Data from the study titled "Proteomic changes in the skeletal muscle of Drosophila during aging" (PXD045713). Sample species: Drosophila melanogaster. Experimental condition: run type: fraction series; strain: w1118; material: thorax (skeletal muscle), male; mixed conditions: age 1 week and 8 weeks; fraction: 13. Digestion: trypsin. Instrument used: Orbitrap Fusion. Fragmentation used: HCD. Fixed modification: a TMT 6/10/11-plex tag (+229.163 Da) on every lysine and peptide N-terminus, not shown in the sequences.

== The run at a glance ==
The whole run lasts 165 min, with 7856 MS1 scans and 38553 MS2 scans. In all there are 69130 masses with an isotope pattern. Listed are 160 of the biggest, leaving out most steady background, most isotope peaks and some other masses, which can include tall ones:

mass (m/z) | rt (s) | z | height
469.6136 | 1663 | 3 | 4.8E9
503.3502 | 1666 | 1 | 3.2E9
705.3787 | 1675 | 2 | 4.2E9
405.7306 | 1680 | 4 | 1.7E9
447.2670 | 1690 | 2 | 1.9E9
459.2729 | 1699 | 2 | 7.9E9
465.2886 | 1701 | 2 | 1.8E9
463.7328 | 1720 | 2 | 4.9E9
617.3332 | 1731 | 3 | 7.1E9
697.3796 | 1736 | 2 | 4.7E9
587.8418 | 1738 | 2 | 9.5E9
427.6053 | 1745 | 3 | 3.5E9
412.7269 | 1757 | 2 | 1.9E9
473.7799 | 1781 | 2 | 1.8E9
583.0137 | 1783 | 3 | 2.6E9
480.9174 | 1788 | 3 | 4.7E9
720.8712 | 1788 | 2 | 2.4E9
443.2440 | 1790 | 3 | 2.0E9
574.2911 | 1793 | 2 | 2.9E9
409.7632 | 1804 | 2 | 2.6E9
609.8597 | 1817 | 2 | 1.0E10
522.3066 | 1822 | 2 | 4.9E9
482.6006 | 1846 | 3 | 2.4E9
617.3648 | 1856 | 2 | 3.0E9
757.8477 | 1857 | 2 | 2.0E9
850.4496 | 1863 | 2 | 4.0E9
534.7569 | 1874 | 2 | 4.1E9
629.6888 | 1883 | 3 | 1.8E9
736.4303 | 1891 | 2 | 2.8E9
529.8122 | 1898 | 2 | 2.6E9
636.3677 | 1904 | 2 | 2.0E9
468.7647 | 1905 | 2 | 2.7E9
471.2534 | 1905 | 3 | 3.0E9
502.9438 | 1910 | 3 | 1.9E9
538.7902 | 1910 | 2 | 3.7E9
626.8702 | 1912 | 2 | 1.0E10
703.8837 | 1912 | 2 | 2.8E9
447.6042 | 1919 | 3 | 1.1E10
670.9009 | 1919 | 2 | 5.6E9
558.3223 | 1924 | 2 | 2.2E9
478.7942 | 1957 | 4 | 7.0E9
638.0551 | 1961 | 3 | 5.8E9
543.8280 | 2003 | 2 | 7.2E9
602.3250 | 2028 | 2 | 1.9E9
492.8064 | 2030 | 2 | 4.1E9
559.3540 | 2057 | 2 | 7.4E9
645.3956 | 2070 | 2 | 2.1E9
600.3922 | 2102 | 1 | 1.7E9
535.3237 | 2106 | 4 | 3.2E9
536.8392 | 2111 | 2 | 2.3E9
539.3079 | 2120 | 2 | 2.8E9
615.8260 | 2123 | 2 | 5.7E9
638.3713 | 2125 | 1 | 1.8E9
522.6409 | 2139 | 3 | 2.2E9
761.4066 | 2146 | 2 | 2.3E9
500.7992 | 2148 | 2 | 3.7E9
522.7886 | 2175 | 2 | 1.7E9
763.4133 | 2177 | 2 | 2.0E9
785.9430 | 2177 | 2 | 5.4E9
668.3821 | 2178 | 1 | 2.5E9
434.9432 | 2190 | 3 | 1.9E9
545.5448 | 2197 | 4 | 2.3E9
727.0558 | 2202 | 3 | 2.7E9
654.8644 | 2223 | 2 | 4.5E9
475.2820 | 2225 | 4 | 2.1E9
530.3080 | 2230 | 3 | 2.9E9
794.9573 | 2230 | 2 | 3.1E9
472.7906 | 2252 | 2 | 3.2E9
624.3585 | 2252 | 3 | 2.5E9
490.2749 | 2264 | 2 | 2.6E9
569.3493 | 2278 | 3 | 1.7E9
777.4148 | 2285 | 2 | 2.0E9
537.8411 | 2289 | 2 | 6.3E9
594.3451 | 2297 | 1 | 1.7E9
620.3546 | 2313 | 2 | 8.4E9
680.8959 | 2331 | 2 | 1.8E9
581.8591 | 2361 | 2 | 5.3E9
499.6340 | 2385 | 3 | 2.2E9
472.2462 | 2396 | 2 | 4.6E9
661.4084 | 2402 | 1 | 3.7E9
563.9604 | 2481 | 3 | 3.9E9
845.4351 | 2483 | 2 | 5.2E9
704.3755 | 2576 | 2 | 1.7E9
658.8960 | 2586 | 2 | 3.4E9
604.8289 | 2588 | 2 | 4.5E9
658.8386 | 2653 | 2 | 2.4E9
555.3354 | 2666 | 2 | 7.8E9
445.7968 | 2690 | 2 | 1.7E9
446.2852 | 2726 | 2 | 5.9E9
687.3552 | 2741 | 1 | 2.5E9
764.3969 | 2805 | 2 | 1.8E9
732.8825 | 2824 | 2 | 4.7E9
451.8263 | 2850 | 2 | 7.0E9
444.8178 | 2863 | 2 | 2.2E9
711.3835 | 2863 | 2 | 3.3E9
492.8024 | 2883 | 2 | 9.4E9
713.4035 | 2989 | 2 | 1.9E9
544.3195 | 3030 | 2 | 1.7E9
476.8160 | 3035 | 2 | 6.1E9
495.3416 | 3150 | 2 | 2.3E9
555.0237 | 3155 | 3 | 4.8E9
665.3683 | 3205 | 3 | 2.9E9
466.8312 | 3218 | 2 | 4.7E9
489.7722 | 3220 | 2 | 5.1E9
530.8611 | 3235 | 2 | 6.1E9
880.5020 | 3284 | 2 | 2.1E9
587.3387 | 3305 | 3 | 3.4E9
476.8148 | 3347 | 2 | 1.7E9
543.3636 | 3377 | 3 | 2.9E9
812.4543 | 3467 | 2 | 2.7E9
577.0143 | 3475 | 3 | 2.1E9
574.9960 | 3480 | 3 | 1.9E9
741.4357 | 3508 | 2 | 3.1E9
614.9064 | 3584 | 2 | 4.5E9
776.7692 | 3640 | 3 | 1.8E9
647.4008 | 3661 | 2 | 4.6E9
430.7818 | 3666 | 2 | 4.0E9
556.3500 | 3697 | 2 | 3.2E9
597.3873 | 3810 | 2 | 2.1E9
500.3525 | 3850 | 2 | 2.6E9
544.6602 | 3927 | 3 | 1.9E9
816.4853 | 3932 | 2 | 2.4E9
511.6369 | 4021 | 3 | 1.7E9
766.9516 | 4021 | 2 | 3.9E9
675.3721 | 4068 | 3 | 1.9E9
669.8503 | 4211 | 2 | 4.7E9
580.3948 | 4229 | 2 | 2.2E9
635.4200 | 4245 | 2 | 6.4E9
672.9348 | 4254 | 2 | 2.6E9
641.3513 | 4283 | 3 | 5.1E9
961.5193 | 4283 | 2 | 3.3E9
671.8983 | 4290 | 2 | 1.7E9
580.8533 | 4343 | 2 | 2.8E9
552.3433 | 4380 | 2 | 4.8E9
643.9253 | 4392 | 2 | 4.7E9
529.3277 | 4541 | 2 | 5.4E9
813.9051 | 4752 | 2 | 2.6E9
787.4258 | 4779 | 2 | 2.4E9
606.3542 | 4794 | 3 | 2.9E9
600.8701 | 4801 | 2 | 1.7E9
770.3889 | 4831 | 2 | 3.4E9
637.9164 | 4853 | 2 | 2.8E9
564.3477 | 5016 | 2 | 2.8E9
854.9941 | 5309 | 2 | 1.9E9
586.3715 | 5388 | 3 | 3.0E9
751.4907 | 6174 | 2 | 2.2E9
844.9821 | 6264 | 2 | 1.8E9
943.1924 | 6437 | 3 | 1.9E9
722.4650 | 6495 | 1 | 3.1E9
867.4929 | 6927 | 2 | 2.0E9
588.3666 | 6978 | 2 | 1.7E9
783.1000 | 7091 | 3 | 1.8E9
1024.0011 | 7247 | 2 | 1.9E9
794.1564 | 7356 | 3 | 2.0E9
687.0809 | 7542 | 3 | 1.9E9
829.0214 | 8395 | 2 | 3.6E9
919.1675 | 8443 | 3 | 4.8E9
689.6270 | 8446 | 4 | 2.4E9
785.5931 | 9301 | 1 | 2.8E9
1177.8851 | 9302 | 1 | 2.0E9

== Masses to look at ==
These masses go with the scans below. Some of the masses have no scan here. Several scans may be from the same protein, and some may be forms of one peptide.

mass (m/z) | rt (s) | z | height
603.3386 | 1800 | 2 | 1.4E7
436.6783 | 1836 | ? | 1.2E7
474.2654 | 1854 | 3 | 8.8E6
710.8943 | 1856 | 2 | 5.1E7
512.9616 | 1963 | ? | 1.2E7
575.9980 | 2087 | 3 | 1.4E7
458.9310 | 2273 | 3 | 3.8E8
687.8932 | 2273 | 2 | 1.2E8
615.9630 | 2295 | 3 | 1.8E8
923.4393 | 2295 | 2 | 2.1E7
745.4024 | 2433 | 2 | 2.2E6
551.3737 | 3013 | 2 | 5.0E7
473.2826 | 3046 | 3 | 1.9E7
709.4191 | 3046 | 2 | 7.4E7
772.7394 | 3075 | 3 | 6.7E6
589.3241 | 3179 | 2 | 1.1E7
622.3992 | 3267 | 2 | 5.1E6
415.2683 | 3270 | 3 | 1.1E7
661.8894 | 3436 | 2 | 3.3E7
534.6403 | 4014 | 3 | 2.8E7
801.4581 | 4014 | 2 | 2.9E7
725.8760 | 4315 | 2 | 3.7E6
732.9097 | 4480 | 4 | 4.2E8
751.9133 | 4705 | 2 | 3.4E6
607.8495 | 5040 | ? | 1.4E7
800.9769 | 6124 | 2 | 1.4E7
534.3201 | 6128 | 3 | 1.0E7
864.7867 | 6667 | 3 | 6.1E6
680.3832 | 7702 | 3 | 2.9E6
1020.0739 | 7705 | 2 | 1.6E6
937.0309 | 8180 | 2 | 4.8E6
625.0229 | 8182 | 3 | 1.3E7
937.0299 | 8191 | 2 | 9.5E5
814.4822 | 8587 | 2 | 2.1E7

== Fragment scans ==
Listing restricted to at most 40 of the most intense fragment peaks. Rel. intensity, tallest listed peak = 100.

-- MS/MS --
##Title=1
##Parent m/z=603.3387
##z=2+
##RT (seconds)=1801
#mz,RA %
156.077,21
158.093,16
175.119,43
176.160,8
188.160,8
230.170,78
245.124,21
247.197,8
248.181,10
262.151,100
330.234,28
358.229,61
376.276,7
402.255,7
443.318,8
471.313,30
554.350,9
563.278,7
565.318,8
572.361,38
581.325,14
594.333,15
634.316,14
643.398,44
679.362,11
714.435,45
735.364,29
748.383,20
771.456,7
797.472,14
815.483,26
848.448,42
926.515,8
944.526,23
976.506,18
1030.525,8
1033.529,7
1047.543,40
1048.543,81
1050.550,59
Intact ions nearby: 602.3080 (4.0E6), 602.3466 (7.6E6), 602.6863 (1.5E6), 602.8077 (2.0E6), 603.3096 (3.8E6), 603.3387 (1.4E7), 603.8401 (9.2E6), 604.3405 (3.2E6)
Assignment: QLTAATESR
Estimated confidence: 99%
Peak annotations:
ion	m/z
y1	175.119
y2	262.151
y5	563.278
y6	634.316
y7	735.364
y8	848.448
b1	358.229
b2	471.313
b3	572.361
b4	643.398
b5	714.435
b6	815.483
b7	944.526
y1-NH3	158.093
y2-NH3	245.124
b3-H2O	554.350
b6-H2O	797.472
b7-H2O	926.515
a1	330.234
a2	443.318
prec-H2O++	594.333
whole tag	230.170

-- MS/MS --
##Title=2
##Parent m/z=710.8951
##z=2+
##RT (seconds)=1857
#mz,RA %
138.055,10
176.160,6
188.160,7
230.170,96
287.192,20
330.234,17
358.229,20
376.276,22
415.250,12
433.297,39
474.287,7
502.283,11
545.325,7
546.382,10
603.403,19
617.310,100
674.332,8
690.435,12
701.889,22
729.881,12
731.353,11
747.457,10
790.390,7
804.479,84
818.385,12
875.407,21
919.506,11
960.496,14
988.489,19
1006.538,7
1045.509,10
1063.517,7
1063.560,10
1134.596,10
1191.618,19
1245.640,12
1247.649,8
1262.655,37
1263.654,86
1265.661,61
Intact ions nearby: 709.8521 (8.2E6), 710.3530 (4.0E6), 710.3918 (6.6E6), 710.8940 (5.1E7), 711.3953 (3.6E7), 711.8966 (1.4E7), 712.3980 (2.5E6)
Assignment: GAGSDGGSGLGK
Estimated confidence: 99%
Peak annotations:
ion	m/z
y1	376.276
y2	433.297
y3	546.382
y4	603.403
y5	690.435
y6	747.457
y7	804.479
y8	919.506
y9	1006.538
y10	1063.560
y11	1134.596
b1	287.192
b2	358.229
b3	415.250
b4	502.283
b5	617.310
b6	674.332
b7	731.353
b8	818.385
b9	875.407
b10	988.489
b11	1045.509
a2	330.234
a4	474.287
a8	790.390
a10	960.496
prec-H2O++	701.889
whole tag	230.170

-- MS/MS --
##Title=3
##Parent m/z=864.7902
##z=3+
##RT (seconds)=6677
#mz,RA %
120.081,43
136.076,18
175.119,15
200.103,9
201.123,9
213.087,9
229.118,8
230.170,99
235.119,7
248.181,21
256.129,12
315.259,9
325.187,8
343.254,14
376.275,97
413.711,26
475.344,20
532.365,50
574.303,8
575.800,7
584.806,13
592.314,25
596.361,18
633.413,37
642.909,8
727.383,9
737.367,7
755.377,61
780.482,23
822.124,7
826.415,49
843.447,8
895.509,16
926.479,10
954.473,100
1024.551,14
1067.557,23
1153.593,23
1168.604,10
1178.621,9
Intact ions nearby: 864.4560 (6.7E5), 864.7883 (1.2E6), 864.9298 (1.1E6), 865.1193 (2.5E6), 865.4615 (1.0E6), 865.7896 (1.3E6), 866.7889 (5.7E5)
Assignment: TSSSYAQITATVEEDFTGVK
Estimated confidence: 99%
Peak annotations:
ion	m/z
y1	376.275
y2	475.344
y3	532.365
y4	633.413
y5	780.482
y6	895.509
y7	1024.551
y8	1153.593
b4	592.314
b5	755.377
b6	826.415
b7	954.473
b8	1067.557
b9	1168.604
b4-H2O	574.303
b5-H2O	737.367
a5	727.383
a7	926.479
int(AQ)	200.103
int(TV)	201.123
int(VE)	229.118
imm F	120.081
imm Y	136.076
whole tag	230.170

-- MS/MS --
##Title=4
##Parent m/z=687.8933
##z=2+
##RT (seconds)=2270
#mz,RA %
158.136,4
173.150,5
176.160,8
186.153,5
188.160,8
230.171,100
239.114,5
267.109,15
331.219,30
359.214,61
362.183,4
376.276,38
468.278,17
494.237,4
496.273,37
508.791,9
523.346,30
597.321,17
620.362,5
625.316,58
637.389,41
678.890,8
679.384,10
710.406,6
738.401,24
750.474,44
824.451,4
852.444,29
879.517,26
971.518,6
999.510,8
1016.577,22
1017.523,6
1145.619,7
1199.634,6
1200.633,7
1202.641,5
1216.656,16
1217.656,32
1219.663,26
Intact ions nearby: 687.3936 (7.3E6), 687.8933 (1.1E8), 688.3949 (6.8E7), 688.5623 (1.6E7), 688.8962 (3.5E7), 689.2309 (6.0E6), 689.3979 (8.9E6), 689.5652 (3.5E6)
Assignment: EHELNFK
Estimated confidence: 99%
Peak annotations:
ion	m/z
y1	376.276
y2	523.346
y3	637.389
y4	750.474
y5	879.517
y6	1016.577
y6++	508.791
b1	359.214
b2	496.273
b3	625.316
b4	738.401
b5	852.444
b6	999.510
y3-NH3	620.362
a1	331.219
a2	468.278
a3	597.321
a4	710.406
a5	824.451
a6	971.518
prec-H2O++	678.890
prec-NH3++	679.384
int(HE-CO)	239.114
int(HE)	267.109
int(HELN)	494.237
whole tag	230.171

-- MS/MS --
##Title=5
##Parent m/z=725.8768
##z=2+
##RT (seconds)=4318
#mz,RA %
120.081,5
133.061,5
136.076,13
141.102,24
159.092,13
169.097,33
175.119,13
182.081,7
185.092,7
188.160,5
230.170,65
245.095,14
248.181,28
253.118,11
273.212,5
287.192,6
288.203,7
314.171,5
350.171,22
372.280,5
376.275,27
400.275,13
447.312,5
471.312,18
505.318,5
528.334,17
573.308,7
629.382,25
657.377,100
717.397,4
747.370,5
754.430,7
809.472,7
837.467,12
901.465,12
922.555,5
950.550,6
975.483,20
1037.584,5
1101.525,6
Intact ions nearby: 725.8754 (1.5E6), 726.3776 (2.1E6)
Assignment: GLAGEPM(ox)LSPAY
Estimated confidence: 99%
Peak annotations:
ion	m/z
y1	182.081
y2	253.118
y3	350.171
b1	287.192
b2	400.275
b3	471.312
b4	528.334
b5	657.377
b6	754.430
b7	901.465
b7-CH4SO	837.467
b8-CH4SO	950.550
b9-CH4SO	1037.584
a2	372.280
a5	629.382
imm Y	136.076
whole tag	230.170

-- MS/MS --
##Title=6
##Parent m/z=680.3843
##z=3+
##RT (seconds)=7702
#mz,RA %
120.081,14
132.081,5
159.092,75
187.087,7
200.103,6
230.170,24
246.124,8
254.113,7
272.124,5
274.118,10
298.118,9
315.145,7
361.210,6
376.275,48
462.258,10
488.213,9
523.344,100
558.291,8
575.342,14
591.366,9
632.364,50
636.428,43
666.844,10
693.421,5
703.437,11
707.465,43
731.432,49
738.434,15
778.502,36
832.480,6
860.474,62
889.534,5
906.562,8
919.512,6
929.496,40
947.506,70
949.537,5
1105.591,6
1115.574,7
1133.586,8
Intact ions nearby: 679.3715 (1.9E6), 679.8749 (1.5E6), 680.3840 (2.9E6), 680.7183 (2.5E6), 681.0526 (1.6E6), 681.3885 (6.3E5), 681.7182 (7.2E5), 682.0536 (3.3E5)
Assignment: MTLGVESWQAAIFK
Estimated confidence: 99%
Peak annotations:
ion	m/z
y1	376.275
y2	523.344
y3	636.428
y4	707.465
y5	778.502
y6	906.562
b1	361.210
b2	462.258
b3	575.342
b4	632.364
b5	731.432
b6	860.474
b7	947.506
b8	1133.586
y6-NH3	889.534
b7-H2O	929.496
b8-H2O	1115.574
a5	703.437
a6	832.480
a7	919.512
a8	1105.591
int(QA)	200.103
int(SW-CO)	246.124
int(SW)	274.118
int(WQ)	315.145
imm F	120.081
imm W	159.092
whole tag	230.170

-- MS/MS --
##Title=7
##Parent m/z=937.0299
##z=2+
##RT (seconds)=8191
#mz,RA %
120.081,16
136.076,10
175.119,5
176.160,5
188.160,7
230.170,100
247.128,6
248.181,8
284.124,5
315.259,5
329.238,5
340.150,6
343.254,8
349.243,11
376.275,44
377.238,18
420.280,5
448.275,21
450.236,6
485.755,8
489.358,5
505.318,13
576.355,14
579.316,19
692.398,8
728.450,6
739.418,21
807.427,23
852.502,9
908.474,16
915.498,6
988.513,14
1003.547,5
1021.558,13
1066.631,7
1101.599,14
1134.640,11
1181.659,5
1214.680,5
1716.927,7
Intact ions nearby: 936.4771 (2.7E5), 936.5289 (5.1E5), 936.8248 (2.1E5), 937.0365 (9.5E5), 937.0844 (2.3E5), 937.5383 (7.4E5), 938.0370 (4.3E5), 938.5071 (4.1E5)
Assignment: FAMLDTLIYAEK
Estimated confidence: 99%
Peak annotations:
ion	m/z
y1	376.275
y2	505.318
y3	576.355
y4	739.418
y5	852.502
y7	1066.631
y8	1181.659
b1	377.238
b2	448.275
b3	579.316
b4	692.398
b5	807.427
b6	908.474
b7	1021.558
b8	1134.640
b7-H2O	1003.547
a1	349.243
a2	420.280
imm F	120.081
imm Y	136.076
whole tag	230.170

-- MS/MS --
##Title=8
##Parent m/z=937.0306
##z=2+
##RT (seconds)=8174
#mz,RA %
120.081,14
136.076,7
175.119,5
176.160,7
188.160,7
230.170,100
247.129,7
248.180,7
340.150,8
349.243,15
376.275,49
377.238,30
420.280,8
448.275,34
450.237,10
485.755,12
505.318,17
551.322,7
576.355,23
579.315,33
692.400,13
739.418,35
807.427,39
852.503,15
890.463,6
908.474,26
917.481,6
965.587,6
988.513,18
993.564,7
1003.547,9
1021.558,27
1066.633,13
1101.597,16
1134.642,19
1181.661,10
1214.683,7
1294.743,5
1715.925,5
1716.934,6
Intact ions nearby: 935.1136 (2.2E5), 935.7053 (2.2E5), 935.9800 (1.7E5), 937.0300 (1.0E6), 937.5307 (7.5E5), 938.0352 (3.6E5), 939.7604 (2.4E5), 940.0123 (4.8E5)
The same precursor as scan 7 and at about the same time. Recurring here: scan 7's b8, y1, y2, y3, y4, y5, y7 and y8.
Assignment: FAMLDTLIYAEK
Estimated confidence: 99%
Peak annotations:
ion	m/z
y1	376.275
y2	505.318
y3	576.355
y4	739.418
y5	852.503
y6	965.587
y7	1066.633
y8	1181.661
y9	1294.743
b1	377.238
b2	448.275
b3	579.315
b4	692.400
b5	807.427
b6	908.474
b7	1021.558
b8	1134.642
b6-H2O	890.463
b7-H2O	1003.547
a1	349.243
a2	420.280
a3	551.322
a7	993.564
imm F	120.081
imm Y	136.076
whole tag	230.170

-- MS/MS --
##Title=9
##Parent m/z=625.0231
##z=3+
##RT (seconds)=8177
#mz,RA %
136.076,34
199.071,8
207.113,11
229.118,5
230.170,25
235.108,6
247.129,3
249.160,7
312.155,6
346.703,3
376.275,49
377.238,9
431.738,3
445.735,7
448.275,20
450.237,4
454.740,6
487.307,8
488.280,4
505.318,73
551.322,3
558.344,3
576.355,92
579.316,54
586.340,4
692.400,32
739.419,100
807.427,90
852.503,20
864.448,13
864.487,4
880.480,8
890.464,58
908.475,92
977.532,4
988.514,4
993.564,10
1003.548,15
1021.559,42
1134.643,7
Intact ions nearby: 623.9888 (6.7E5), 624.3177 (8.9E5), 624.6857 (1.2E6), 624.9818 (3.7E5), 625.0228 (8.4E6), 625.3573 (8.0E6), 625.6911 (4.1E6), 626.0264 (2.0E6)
The same neutral mass as scan 8, in a different charge state and at about the same time. The peaks in common include that scan's b6, b7, b8, y1, y2, y3, y4 and y5.
Assignment: FAMLDTLIYAEK
Estimated confidence: 99%
Peak annotations:
ion	m/z
y1	376.275
y2	505.318
y3	576.355
y4	739.419
y5	852.503
b1	377.238
b2	448.275
b3	579.316
b4	692.400
b5	807.427
b6	908.475
b7	1021.559
b8	1134.643
y2-H2O	487.307
y3-H2O	558.344
b6-H2O	890.464
b7-H2O	1003.548
a3	551.322
a6	880.480
a7	993.564
int(YA-CO)	207.113
int(LD)	229.118
int(YA)	235.108
imm Y	136.076
whole tag	230.170

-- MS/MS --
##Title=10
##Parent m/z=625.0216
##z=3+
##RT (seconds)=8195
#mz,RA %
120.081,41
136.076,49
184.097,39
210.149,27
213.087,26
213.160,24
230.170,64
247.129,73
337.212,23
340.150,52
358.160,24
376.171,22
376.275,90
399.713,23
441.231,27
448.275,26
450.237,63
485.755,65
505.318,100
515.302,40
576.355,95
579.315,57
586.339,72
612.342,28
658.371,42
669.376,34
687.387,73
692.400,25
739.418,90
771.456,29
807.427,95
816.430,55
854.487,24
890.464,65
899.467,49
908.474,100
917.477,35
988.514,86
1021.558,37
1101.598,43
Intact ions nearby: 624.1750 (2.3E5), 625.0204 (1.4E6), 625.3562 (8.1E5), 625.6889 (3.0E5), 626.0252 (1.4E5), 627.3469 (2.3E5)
The same neutral mass as scan 7, at another charge and at about the same time. The peaks in common include that scan's b4, b5, b6, b7, y1, y2, y3 and y4.
Assignment: FAMLDTLIYAEK
Estimated confidence: 99%
Peak annotations:
ion	m/z
y1	376.275
y2	505.318
y3	576.355
y4	739.418
b2	448.275
b3	579.315
b4	692.400
b5	807.427
b6	908.474
b7	1021.558
b6-H2O	890.464
imm F	120.081
imm Y	136.076
whole tag	230.170

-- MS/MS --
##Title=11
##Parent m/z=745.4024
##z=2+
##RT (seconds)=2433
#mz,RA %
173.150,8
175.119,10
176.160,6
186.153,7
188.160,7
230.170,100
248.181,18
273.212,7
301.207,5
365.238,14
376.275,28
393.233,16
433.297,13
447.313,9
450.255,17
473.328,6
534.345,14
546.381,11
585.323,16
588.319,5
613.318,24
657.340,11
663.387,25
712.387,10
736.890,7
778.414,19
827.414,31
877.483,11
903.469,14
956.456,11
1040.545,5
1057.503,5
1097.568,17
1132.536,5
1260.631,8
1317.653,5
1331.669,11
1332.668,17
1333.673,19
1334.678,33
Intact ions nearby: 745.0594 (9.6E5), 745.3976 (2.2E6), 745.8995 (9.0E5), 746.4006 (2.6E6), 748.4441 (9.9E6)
Assignment: YGYVDETGK
Estimated confidence: 99%
Peak annotations:
ion	m/z
y1	376.275
y2	433.297
y3	534.345
y4	663.387
y5	778.414
y6	877.483
y7	1040.545
y8	1097.568
b1	393.233
b2	450.255
b3	613.318
b4	712.387
b5	827.414
b6	956.456
b7	1057.503
a1	365.238
a3	585.323
prec-NH3++	736.890
whole tag	230.170

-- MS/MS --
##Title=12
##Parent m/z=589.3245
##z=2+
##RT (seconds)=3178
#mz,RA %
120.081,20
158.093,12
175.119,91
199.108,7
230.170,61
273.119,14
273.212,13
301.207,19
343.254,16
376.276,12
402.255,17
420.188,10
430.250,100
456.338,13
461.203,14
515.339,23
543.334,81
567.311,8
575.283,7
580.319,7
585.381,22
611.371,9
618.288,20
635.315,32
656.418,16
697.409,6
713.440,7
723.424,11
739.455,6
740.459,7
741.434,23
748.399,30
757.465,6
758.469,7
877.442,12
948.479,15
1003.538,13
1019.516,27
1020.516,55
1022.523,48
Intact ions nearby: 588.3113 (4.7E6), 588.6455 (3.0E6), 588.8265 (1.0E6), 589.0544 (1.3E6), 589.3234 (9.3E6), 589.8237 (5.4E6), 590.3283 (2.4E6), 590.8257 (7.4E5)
Assignment: AEIPTFDR
Estimated confidence: 99%
Peak annotations:
ion	m/z
y1	175.119
y5	635.315
y6	748.399
y7	877.442
b1	301.207
b2	430.250
b3	543.334
b5	741.434
b7	1003.538
y1-NH3	158.093
y2-NH3	273.119
y3-NH3	420.188
y5-NH3	618.288
b5-H2O	723.424
a1	273.212
a2	402.255
a3	515.339
a5	713.440
prec-H2O++	580.319
int(PT)	199.108
int(PTFD)	461.203
imm F	120.081
whole tag	230.170

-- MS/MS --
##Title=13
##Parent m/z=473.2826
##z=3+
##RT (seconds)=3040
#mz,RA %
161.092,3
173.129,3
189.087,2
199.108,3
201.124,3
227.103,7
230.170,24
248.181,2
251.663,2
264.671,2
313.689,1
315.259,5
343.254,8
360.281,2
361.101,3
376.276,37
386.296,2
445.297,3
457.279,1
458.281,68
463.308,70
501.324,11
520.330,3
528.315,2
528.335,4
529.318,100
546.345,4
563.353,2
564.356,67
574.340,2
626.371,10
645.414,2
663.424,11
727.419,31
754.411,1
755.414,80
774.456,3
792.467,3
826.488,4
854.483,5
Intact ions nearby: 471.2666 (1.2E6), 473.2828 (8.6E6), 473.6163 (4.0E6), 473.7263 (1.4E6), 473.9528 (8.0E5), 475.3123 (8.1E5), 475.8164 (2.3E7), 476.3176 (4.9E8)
Assignment: LDAPEVTSK
Estimated confidence: 99%
Peak annotations:
ion	m/z
y1	376.276
y2	463.308
y3	564.356
y4	663.424
y5	792.467
b1	343.254
b2	458.281
b3	529.318
b4	626.371
b5	755.414
b6	854.483
y2-H2O	445.297
y3-H2O	546.345
y4-H2O	645.414
y5-H2O	774.456
a1	315.259
a3	501.324
a5	727.419
a6	826.488
int(TS-CO)	161.092
int(VT-CO)	173.129
int(TS)	189.087
int(PE-CO)	199.108
int(VT)	201.124
int(PE)	227.103
whole tag	230.170

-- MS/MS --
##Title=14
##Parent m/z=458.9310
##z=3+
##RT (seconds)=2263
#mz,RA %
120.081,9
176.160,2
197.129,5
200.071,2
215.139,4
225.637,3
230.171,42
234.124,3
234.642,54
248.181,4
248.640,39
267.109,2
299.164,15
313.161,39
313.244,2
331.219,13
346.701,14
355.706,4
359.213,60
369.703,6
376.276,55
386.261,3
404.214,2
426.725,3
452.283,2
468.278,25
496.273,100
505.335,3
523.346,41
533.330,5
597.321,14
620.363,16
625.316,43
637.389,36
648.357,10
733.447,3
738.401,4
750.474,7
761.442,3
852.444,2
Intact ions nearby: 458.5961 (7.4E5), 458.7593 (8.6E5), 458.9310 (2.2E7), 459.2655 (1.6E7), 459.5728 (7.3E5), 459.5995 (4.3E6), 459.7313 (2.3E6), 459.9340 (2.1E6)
The same neutral mass as scan 4, at another charge and at about the same time. The peaks in common include scan 4's b2, b3, b4, b5, y1, y2, y3 and y4.
Assignment: EHELNFK
Estimated confidence: 99%
Peak annotations:
ion	m/z
y1	376.276
y2	523.346
y3	637.389
y4	750.474
b1	359.213
b2	496.273
b2++	248.640
b3	625.316
b3++	313.161
b4	738.401
b4++	369.703
b5	852.444
b5++	426.725
y2-H2O	505.335
y3-NH3	620.363
y4-NH3	733.447
a1	331.219
a2	468.278
a3	597.321
int(HE)	267.109
imm F	120.081
whole tag	230.171

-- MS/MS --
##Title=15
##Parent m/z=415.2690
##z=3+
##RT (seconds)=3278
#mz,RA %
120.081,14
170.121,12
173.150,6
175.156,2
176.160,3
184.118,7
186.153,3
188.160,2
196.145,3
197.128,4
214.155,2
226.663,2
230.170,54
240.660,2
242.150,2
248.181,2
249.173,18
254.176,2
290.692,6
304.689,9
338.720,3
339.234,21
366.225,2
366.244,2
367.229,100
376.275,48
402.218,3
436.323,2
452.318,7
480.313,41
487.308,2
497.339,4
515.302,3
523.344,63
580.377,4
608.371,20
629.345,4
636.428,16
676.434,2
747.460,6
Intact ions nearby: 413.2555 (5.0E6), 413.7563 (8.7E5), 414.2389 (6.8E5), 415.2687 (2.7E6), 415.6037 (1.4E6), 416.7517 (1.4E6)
Assignment: HALGIFK
Estimated confidence: 75%
Other possibilities: HLAGIFK (prob. 15%)
The order of two neighbouring residues is in doubt.
Peak annotations for the first candidate:
ion	m/z
y1	376.275
y2	523.344
y3	636.428
b1	367.229
b1++	184.118
b4	608.371
b4++	304.689
a1	339.234
a4	580.377
int(ALG)	242.150
imm F	120.081
whole tag	230.170

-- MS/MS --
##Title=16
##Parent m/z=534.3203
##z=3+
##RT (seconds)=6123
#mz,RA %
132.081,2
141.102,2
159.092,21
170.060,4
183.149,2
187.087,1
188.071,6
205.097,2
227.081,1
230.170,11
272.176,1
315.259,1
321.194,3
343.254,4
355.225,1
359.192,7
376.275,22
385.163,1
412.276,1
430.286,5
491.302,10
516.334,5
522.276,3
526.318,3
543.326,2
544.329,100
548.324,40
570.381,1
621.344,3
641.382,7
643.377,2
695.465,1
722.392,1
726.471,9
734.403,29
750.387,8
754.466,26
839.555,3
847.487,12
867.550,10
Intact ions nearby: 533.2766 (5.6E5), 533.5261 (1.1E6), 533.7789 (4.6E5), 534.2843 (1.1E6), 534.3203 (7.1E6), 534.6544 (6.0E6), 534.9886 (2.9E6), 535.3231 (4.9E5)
Assignment: LSNPLLWGDK
Estimated confidence: 99%
Peak annotations:
ion	m/z
y1	376.275
y2	491.302
y3	548.324
y4	734.403
y5	847.487
b1	343.254
b2	430.286
b3	544.329
b4	641.382
b5	754.466
b6	867.550
y4-NH3++	359.192
y9-NH3++	621.344
b2-H2O	412.276
b3-H2O	526.318
a1	315.259
a3	516.334
a5	726.471
a6	839.555
imm W	159.092
whole tag	230.170

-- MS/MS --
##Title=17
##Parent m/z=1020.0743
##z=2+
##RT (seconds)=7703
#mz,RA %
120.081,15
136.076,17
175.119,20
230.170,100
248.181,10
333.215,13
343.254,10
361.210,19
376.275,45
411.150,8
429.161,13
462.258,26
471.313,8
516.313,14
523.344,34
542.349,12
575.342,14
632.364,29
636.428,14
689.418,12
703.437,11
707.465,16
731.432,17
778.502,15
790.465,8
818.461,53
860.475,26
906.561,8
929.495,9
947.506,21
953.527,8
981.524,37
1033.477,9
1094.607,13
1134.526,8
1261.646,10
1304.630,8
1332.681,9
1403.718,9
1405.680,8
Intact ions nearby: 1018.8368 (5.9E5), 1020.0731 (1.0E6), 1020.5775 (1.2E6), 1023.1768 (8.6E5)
Same neutral mass as scan 6, at another charge and at about the same time. The peaks in common include that scan's b6, b7, y1, y2, y3, y4, y5 and y6.
Assignment: MTLGVESWQAAIFK
Estimated confidence: 99%
Peak annotations:
ion	m/z
y1	376.275
y2	523.344
y3	636.428
y4	707.465
y5	778.502
y6	906.561
b1	361.210
b2	462.258
b3	575.342
b4	632.364
b5	731.432
b6	860.475
b7	947.506
b9	1261.646
b10	1332.681
b11	1403.718
b7-H2O	929.495
a1	333.215
a5	703.437
imm F	120.081
whole tag	230.170

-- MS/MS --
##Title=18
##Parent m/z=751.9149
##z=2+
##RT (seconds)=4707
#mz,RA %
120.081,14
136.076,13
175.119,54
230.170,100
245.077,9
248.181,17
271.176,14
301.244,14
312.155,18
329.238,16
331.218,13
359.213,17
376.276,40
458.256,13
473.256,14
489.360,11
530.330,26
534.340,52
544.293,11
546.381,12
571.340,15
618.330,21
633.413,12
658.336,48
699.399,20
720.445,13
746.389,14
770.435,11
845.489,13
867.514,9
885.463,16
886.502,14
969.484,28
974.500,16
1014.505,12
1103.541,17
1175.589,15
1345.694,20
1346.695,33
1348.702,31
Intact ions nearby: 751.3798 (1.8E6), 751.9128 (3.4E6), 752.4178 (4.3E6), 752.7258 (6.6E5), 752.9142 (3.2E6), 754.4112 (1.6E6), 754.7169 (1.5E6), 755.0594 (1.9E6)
Assignment: ENANPVDFVIR
Estimated confidence: 99%
Peak annotations:
ion	m/z
y1	175.119
y4	534.340
y7	845.489
b1	359.213
b2	473.256
b3	544.293
b4	658.336
b7	969.484
y2-NH3	271.176
a1	331.218
int(PVD)	312.155
imm F	120.081
whole tag	230.170

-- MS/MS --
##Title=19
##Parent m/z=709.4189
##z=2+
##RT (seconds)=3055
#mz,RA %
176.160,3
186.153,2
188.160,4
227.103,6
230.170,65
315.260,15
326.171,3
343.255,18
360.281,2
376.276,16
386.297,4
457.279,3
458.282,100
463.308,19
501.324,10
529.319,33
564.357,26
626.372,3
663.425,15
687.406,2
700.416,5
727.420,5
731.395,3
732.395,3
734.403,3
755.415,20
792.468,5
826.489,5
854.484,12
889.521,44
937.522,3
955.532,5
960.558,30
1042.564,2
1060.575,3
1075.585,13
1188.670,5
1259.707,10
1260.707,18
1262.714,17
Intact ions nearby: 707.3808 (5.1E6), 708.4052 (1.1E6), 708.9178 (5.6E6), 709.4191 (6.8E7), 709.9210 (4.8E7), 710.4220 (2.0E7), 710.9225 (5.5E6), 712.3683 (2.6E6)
The same neutral mass as scan 13, in a different charge state and at about the same time. The peaks in common include that scan's b4, b5, b6, y1, y2, y3, y4 and y5.
Assignment: LDAPEVTSK
Estimated confidence: 99%
Peak annotations:
ion	m/z
y1	376.276
y2	463.308
y3	564.357
y4	663.425
y5	792.468
y6	889.521
y7	960.558
y8	1075.585
b1	343.255
b2	458.282
b3	529.319
b4	626.372
b5	755.415
b6	854.484
b7	955.532
b8	1042.564
b7-H2O	937.522
a1	315.260
a3	501.324
a5	727.420
a6	826.489
prec-H2O++	700.416
int(PE)	227.103
int(PEV)	326.171
whole tag	230.170

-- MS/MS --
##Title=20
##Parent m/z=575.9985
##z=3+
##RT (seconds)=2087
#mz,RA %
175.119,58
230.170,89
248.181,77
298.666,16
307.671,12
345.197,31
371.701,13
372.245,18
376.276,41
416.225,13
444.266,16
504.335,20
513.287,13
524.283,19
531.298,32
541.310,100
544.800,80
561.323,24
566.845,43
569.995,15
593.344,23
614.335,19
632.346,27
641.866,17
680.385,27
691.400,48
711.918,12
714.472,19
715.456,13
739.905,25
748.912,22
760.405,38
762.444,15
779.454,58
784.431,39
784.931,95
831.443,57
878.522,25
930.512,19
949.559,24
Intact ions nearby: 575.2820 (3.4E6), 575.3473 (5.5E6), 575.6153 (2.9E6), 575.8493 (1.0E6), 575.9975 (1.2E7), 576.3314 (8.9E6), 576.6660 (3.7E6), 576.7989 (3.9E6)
Assignment: DVSTQAVVRPPATR
Estimated confidence: 99%
Peak annotations:
ion	m/z
y1	175.119
y5	541.310
y13++	691.400
b1	345.197
b2	444.266
b3	531.298
b4	632.346
b5	760.405
b6	831.443
b7	930.512
b9++	593.344
b10++	641.866
y5-NH3	524.283
y6-NH3	680.385
y7-NH3	779.454
y8-NH3	878.522
y9-NH3	949.559
b3-H2O	513.287
b4-H2O	614.335
prec-H2O+++	569.995
whole tag	230.170

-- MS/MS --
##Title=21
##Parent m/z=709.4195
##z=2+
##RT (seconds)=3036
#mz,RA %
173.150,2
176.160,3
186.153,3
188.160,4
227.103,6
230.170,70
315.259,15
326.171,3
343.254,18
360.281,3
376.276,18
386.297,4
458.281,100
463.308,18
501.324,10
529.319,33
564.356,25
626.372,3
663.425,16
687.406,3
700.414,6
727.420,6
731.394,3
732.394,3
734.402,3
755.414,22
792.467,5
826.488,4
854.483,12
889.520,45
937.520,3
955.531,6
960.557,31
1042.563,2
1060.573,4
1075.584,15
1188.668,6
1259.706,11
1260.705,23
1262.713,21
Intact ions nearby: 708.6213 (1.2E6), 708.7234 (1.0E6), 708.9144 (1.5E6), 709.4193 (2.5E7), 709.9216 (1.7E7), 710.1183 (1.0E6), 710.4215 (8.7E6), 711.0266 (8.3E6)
Same precursor as scan 19 and at about the same time. Recurring here: that scan's y1, y2, y3, y4, y5, y6, y7 and y8.
Assignment: LDAPEVTSK
Estimated confidence: 99%
Peak annotations:
ion	m/z
y1	376.276
y2	463.308
y3	564.356
y4	663.425
y5	792.467
y6	889.520
y7	960.557
y8	1075.584
b1	343.254
b2	458.281
b3	529.319
b4	626.372
b5	755.414
b6	854.483
b7	955.531
b8	1042.563
b7-H2O	937.520
a1	315.259
a3	501.324
a5	727.420
a6	826.488
prec-H2O++	700.414
int(PE)	227.103
int(PEV)	326.171
whole tag	230.170

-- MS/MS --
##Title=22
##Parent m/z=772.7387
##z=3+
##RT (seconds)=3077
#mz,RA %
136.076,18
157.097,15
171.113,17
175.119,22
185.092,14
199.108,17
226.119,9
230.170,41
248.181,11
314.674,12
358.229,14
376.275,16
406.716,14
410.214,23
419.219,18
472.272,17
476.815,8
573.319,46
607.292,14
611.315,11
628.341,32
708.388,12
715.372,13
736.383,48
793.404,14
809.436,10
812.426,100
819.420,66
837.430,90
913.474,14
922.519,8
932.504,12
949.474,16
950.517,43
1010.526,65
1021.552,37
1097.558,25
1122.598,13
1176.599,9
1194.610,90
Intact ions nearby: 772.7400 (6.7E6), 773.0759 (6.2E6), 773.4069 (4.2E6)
Assignment: QNTYTLATPSPTPSPQVER
Estimated confidence: 99%
Peak annotations:
ion	m/z
y1	175.119
y5	628.341
y5++	314.674
y6	715.372
y7	812.426
y7++	406.716
y8	913.474
y9	1010.526
y10	1097.558
y11	1194.610
b1	358.229
b2	472.272
b3	573.319
b4	736.383
b5	837.430
b6	950.517
b7	1021.552
b8	1122.598
y5-NH3	611.315
y11-H2O	1176.599
b5-H2O	819.420
b6-H2O	932.504
a4	708.388
a5	809.436
a6	922.519
int(PS-CO)	157.097
int(TP-CO)	171.113
int(PS)	185.092
int(TP)	199.108
int(PQ)	226.119
imm Y	136.076
whole tag	230.170

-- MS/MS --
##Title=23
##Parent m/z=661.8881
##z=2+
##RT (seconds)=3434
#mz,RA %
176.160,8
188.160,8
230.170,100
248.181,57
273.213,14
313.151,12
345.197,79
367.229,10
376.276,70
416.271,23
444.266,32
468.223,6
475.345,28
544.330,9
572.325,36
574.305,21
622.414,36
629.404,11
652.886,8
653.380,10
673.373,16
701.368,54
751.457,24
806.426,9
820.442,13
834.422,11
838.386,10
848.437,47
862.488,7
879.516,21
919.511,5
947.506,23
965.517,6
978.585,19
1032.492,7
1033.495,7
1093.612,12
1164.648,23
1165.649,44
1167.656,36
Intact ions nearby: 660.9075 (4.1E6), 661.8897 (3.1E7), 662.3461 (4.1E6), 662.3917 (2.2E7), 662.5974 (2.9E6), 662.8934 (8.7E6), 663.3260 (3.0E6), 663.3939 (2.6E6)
Assignment: DVQEFVK
Estimated confidence: 99%
Peak annotations:
ion	m/z
y1	376.276
y2	475.345
y3	622.414
y4	751.457
y5	879.516
y6	978.585
b1	345.197
b2	444.266
b3	572.325
b4	701.368
b5	848.437
b6	947.506
y4-H2O++	367.229
y5-NH3	862.488
a2	416.271
a3	544.330
a4	673.373
a5	820.442
a6	919.511
prec-H2O++	652.886
prec-NH3++	653.380
whole tag	230.170

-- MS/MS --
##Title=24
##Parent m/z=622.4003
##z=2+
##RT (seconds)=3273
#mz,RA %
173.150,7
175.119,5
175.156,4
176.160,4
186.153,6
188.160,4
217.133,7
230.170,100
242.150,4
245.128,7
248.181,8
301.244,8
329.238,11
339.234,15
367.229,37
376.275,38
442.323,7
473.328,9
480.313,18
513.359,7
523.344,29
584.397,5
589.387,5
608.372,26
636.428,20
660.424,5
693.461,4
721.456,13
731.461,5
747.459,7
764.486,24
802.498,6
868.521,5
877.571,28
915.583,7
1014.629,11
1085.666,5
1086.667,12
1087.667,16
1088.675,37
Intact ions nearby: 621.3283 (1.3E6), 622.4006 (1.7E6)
Assignment: HLAGIFK
Estimated confidence: 60%
Other possibilities: HALGIFK (prob. 15%); another sequence or form (prob. 25%)
The order of two neighbouring residues is in doubt.
Peak annotations for the first candidate:
ion	m/z
y1	376.275
y2	523.344
y3	636.428
y5	764.486
y6	877.571
b1	367.229
b2	480.313
b4	608.372
b5	721.456
b6	868.521
y5-NH3	747.459
a1	339.234
a5	693.461
int(LAG)	242.150
whole tag	230.170

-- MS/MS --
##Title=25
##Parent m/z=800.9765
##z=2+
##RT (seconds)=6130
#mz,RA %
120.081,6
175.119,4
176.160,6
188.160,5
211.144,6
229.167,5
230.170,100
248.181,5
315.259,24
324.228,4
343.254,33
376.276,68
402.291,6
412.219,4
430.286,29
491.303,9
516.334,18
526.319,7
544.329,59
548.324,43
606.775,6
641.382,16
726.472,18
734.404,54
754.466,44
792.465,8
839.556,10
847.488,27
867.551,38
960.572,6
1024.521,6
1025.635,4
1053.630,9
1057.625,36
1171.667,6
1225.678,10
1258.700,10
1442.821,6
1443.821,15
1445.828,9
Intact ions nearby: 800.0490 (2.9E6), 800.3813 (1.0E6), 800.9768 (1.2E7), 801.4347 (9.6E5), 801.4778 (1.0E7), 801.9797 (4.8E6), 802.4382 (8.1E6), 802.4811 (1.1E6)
The same neutral mass as scan 16, in a different charge state and at about the same time. The peaks in common include scan 16's b4, b5, b6, y1, y2, y3, y4 and y5.
Assignment: LSNPLLWGDK
Estimated confidence: 99%
Peak annotations:
ion	m/z
y1	376.276
y2	491.303
y3	548.324
y4	734.404
y5	847.488
y6	960.572
y7	1057.625
y8	1171.667
y9	1258.700
b1	343.254
b2	430.286
b3	544.329
b4	641.382
b5	754.466
b6	867.551
b7	1053.630
b9	1225.678
b3-H2O	526.319
a1	315.259
a2	402.291
a3	516.334
a5	726.472
a6	839.556
a7	1025.635
prec-NH3++	792.465
int(PL)	211.144
int(PLL)	324.228
int(SNPL)	412.219
whole tag	230.170

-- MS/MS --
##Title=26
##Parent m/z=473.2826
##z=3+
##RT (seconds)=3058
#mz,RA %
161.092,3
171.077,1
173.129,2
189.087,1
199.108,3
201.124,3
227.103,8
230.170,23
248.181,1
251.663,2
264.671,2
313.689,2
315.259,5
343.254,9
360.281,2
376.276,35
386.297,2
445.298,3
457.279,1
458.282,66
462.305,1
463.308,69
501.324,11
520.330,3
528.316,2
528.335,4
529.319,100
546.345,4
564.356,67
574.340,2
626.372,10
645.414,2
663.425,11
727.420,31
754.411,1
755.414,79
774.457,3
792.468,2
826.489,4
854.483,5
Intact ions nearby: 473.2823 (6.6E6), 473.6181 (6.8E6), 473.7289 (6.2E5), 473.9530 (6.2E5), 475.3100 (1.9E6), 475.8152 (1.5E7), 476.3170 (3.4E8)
Same precursor as scan 13 and at about the same time. The peaks in common include scan 13's b4, b5, b6, y1, y2, y3, y4 and y5.
Assignment: LDAPEVTSK
Estimated confidence: 99%
Peak annotations:
ion	m/z
y1	376.276
y2	463.308
y3	564.356
y4	663.425
y5	792.468
b1	343.254
b2	458.282
b3	529.319
b4	626.372
b5	755.414
b6	854.483
y2-H2O	445.298
y3-H2O	546.345
y4-H2O	645.414
y5-H2O	774.457
a1	315.259
a3	501.324
a5	727.420
a6	826.489
int(TS-CO)	161.092
int(TS-H2O)	171.077
int(VT-CO)	173.129
int(TS)	189.087
int(PE-CO)	199.108
int(VT)	201.124
int(PE)	227.103
whole tag	230.170

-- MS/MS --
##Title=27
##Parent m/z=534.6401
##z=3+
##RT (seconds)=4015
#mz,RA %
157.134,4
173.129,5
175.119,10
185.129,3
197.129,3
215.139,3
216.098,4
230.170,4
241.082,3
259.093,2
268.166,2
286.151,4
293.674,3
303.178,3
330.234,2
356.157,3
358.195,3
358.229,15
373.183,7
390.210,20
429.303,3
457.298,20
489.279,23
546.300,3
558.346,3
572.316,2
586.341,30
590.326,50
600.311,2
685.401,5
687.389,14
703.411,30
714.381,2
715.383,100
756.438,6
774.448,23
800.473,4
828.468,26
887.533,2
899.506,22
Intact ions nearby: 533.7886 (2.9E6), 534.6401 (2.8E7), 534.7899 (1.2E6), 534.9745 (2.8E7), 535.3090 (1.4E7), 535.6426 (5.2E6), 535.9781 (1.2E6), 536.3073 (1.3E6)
Assignment: QVEEIALTVSQR
Estimated confidence: 99%
Peak annotations:
ion	m/z
y1	175.119
y2	303.178
y3	390.210
y4	489.279
y5	590.326
y6	703.411
y7	774.448
y8	887.533
b1	358.229
b2	457.298
b3	586.341
b4	715.383
b5	828.468
b6	899.506
y2-NH3	286.151
y3-NH3	373.183
y5-H2O	572.316
y6-H2O	685.401
y7-H2O	756.438
a1	330.234
a2	429.303
a3	558.346
a4	687.389
a5	800.473
int(IA-CO)	157.134
int(IA)	185.129
int(LT-H2O)	197.129
int(LT)	215.139
int(SQ)	216.098
int(EE-H2O)	241.082
int(EE)	259.093
whole tag	230.170

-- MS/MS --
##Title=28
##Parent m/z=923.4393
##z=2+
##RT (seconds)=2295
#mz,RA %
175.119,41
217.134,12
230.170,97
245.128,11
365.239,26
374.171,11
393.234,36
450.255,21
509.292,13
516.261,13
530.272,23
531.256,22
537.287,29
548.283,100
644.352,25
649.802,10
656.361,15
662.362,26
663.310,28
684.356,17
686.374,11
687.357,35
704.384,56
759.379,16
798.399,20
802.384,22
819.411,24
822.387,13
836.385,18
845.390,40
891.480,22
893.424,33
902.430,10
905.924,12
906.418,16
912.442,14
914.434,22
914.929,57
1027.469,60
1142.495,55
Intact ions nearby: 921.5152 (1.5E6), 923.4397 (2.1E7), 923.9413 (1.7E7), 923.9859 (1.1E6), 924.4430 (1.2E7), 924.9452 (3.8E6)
Assignment: YGSFNNDDRPFER
Estimated confidence: 99%
Peak annotations:
ion	m/z
y1	175.119
y4	548.283
y5	704.384
y6	819.411
b1	393.234
b2	450.255
b3	537.287
b4	684.356
b5	798.399
b6	912.442
b7	1027.469
b8	1142.495
b9++	649.802
b12++	836.385
y4-H2O	530.272
y4-NH3	531.256
y5-H2O	686.374
y5-NH3	687.357
y6-NH3	802.384
a1	365.239
a3	509.292
a4	656.361
prec-H2O++	914.434
prec-NH3++	914.929
int(PF-CO)	217.134
int(PF)	245.128
int(PFE)	374.171
whole tag	230.170

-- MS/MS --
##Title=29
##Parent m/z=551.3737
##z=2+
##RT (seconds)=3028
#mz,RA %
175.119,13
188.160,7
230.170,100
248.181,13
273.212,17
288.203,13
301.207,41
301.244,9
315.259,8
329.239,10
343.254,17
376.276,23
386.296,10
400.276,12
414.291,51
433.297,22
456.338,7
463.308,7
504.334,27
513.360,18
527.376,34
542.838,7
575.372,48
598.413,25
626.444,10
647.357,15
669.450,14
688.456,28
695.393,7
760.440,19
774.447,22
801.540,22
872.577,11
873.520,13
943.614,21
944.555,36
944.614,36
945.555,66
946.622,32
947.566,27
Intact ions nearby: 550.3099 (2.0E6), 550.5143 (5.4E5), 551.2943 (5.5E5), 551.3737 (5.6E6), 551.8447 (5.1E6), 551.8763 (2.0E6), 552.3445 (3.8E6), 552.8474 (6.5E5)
Assignment: ALIAAGK
Estimated confidence: 99%
Peak annotations:
ion	m/z
y1	376.276
y2	433.297
y3	504.334
y4	575.372
y5	688.456
y6	801.540
b1	301.207
b2	414.291
b3	527.376
b4	598.413
b5	669.450
a1	273.212
a2	386.296
whole tag	230.170

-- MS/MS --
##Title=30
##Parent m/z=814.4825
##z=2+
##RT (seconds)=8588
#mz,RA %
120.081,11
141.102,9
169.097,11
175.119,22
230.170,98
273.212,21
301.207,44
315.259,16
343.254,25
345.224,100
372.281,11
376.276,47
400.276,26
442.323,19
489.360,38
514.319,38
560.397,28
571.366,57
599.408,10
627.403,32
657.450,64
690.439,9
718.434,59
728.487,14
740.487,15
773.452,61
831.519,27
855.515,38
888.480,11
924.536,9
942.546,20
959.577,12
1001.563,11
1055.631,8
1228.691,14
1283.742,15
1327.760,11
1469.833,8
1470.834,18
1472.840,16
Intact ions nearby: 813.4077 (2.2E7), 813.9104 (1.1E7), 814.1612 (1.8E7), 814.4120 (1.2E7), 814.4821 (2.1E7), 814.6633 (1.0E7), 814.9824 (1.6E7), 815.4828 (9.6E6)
Assignment: AVNLLDSLLDLGR
Estimated confidence: 99%
Peak annotations:
ion	m/z
y1	175.119
y3	345.224
y7	773.452
y8	888.480
y9	1001.563
y11	1228.691
y12	1327.760
b1	301.207
b2	400.276
b3	514.319
b4	627.403
b5	740.487
b6	855.515
b7	942.546
b8	1055.631
b10	1283.742
b7-H2O	924.536
a1	273.212
a2	372.281
a4	599.408
whole tag	230.170

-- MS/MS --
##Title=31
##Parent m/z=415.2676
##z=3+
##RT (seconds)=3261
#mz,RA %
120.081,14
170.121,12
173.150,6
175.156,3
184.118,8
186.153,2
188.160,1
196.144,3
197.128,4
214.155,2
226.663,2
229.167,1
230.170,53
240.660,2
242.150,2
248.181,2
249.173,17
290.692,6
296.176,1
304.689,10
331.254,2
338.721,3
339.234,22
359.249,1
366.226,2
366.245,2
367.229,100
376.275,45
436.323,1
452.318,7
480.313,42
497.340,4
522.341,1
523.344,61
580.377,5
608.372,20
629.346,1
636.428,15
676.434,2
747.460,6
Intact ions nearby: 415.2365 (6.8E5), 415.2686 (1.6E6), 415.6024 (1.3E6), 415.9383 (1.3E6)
Assignment: HALGIFK
Estimated confidence: 75%
Other possibilities: HLAGIFK (prob. 15%)
The order of two neighbouring residues is in doubt.
Peak annotations for the first candidate:
ion	m/z
y1	376.275
y2	523.344
y3	636.428
b1	367.229
b1++	184.118
b4	608.372
b4++	304.689
y1-NH3	359.249
a1	339.234
a4	580.377
int(ALG)	242.150
imm F	120.081
whole tag	230.170

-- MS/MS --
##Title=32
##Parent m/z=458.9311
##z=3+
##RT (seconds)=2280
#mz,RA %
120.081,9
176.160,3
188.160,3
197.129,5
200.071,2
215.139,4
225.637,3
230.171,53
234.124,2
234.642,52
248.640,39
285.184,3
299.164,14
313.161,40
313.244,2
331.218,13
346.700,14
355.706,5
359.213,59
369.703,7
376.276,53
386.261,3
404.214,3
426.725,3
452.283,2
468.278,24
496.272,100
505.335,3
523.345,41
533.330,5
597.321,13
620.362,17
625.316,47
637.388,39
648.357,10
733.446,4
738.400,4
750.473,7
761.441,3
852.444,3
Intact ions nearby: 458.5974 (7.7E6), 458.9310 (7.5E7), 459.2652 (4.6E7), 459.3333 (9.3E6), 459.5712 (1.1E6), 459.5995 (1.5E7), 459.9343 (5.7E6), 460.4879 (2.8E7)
Same precursor as scan 14 and at about the same time. The peaks in common include scan 14's b4, b4++, b5, b5++, y1, y2, y3 and y4.
Assignment: EHELNFK
Estimated confidence: 99%
Peak annotations:
ion	m/z
y1	376.276
y2	523.345
y3	637.388
y4	750.473
b1	359.213
b2	496.272
b2++	248.640
b3	625.316
b3++	313.161
b4	738.400
b4++	369.703
b5	852.444
b5++	426.725
y2-H2O	505.335
y3-NH3	620.362
y4-NH3	733.446
a1	331.218
a2	468.278
a3	597.321
imm F	120.081
whole tag	230.171

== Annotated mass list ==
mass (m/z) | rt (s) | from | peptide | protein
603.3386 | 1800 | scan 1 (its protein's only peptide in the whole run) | QLTAATESR | FI18829p1 (H5V8D6) (rests on one peptide)
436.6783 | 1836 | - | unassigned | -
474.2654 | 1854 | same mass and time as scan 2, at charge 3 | GAGSDGGSGLGK | ABCB7-RB
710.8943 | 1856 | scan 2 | GAGSDGGSGLGK | ABCB7-RB
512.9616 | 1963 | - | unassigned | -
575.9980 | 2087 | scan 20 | DVSTQAVVRPPATR | Kank
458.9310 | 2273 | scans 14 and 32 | EHELNFK | Tep4
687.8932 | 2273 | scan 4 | EHELNFK | Tep4
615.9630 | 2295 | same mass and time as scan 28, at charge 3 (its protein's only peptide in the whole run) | YGSFNNDDRPFER | eIF4H1 (rests on one peptide)
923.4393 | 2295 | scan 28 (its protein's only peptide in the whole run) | YGSFNNDDRPFER | eIF4H1 (rests on one peptide)
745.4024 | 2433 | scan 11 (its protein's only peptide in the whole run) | YGYVDETGK | Cpr97Ea (rests on one peptide)
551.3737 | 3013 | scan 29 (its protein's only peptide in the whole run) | ALIAAGK | Nop60B (rests on one peptide)
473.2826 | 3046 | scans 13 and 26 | LDAPEVTSK | ABCB7-RB
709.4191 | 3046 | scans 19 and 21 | LDAPEVTSK | ABCB7-RB
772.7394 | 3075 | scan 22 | QNTYTLATPSPTPSPQVER | Kank
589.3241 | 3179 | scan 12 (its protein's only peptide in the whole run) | AEIPTFDR | Usp8 (rests on one peptide)
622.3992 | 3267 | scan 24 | HLAGIFK (uncertain) | -
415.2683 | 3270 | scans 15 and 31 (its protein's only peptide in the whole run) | HALGIFK (uncertain) | Ziz, if the peptide is right (rests on one peptide)
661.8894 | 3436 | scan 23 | DVQEFVK | Pi4KIIIalpha
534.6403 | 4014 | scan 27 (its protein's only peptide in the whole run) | QVEEIALTVSQR | Dera (rests on one peptide)
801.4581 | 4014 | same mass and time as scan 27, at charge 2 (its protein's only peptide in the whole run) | QVEEIALTVSQR | Dera (rests on one peptide)
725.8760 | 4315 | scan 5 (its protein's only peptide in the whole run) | GLAGEPM(ox)LSPAY | Glyoxylate reductase/hydroxypyruvate reductase (C6TP73) (rests on one peptide)
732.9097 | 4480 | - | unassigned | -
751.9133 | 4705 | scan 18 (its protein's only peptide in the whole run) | ENANPVDFVIR | Sap130 (rests on one peptide)
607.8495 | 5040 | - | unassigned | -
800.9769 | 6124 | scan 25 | LSNPLLWGDK | Cyp4p1
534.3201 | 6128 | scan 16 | LSNPLLWGDK | Cyp4p1
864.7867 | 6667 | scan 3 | TSSSYAQITATVEEDFTGVK | Tep4
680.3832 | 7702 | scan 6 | MTLGVESWQAAIFK | Pi4KIIIalpha
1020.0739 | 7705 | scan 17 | MTLGVESWQAAIFK | Pi4KIIIalpha
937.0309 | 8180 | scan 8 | FAMLDTLIYAEK | Cyp4p1
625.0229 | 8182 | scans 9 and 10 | FAMLDTLIYAEK | Cyp4p1
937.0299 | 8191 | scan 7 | FAMLDTLIYAEK | Cyp4p1
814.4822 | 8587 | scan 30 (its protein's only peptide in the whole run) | AVNLLDSLLDLGR | Eaat2 (rests on one peptide)

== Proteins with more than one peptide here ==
- Scans 2, 13, 19, 21 and 26: 2 peptides of Iron-sulfur clusters transporter ABCB7, mitochondrial (ABCB7-RB, E6PBW9). These scans cover residues 82-102 of its 709 residues.
- Scans 3, 4, 14 and 32: 2 peptides of TEP1-F (Tep4, M9PDR0). These scans cover residues 340-359 and 391-397 of its 1498 residues.
- Scans 6, 17 and 23: 2 peptides of Phosphatidylinositol 4-kinase alpha (Pi4KIIIalpha, M9PDM4). These scans cover residues 396-402 and 1889-1902 of its 2154 residues.
- Scans 7, 8, 9, 10, 16 and 25: 2 peptides of Cytochrome P450 4p1 (Cyp4p1, Q9V558). These scans cover residues 227-236 and 290-301 of its 513 residues.
- Scans 20 and 22: 2 peptides of Kank, isoform D (Kank, A8DYE0). These scans cover residues 538-551 and 898-916 of its 1339 residues.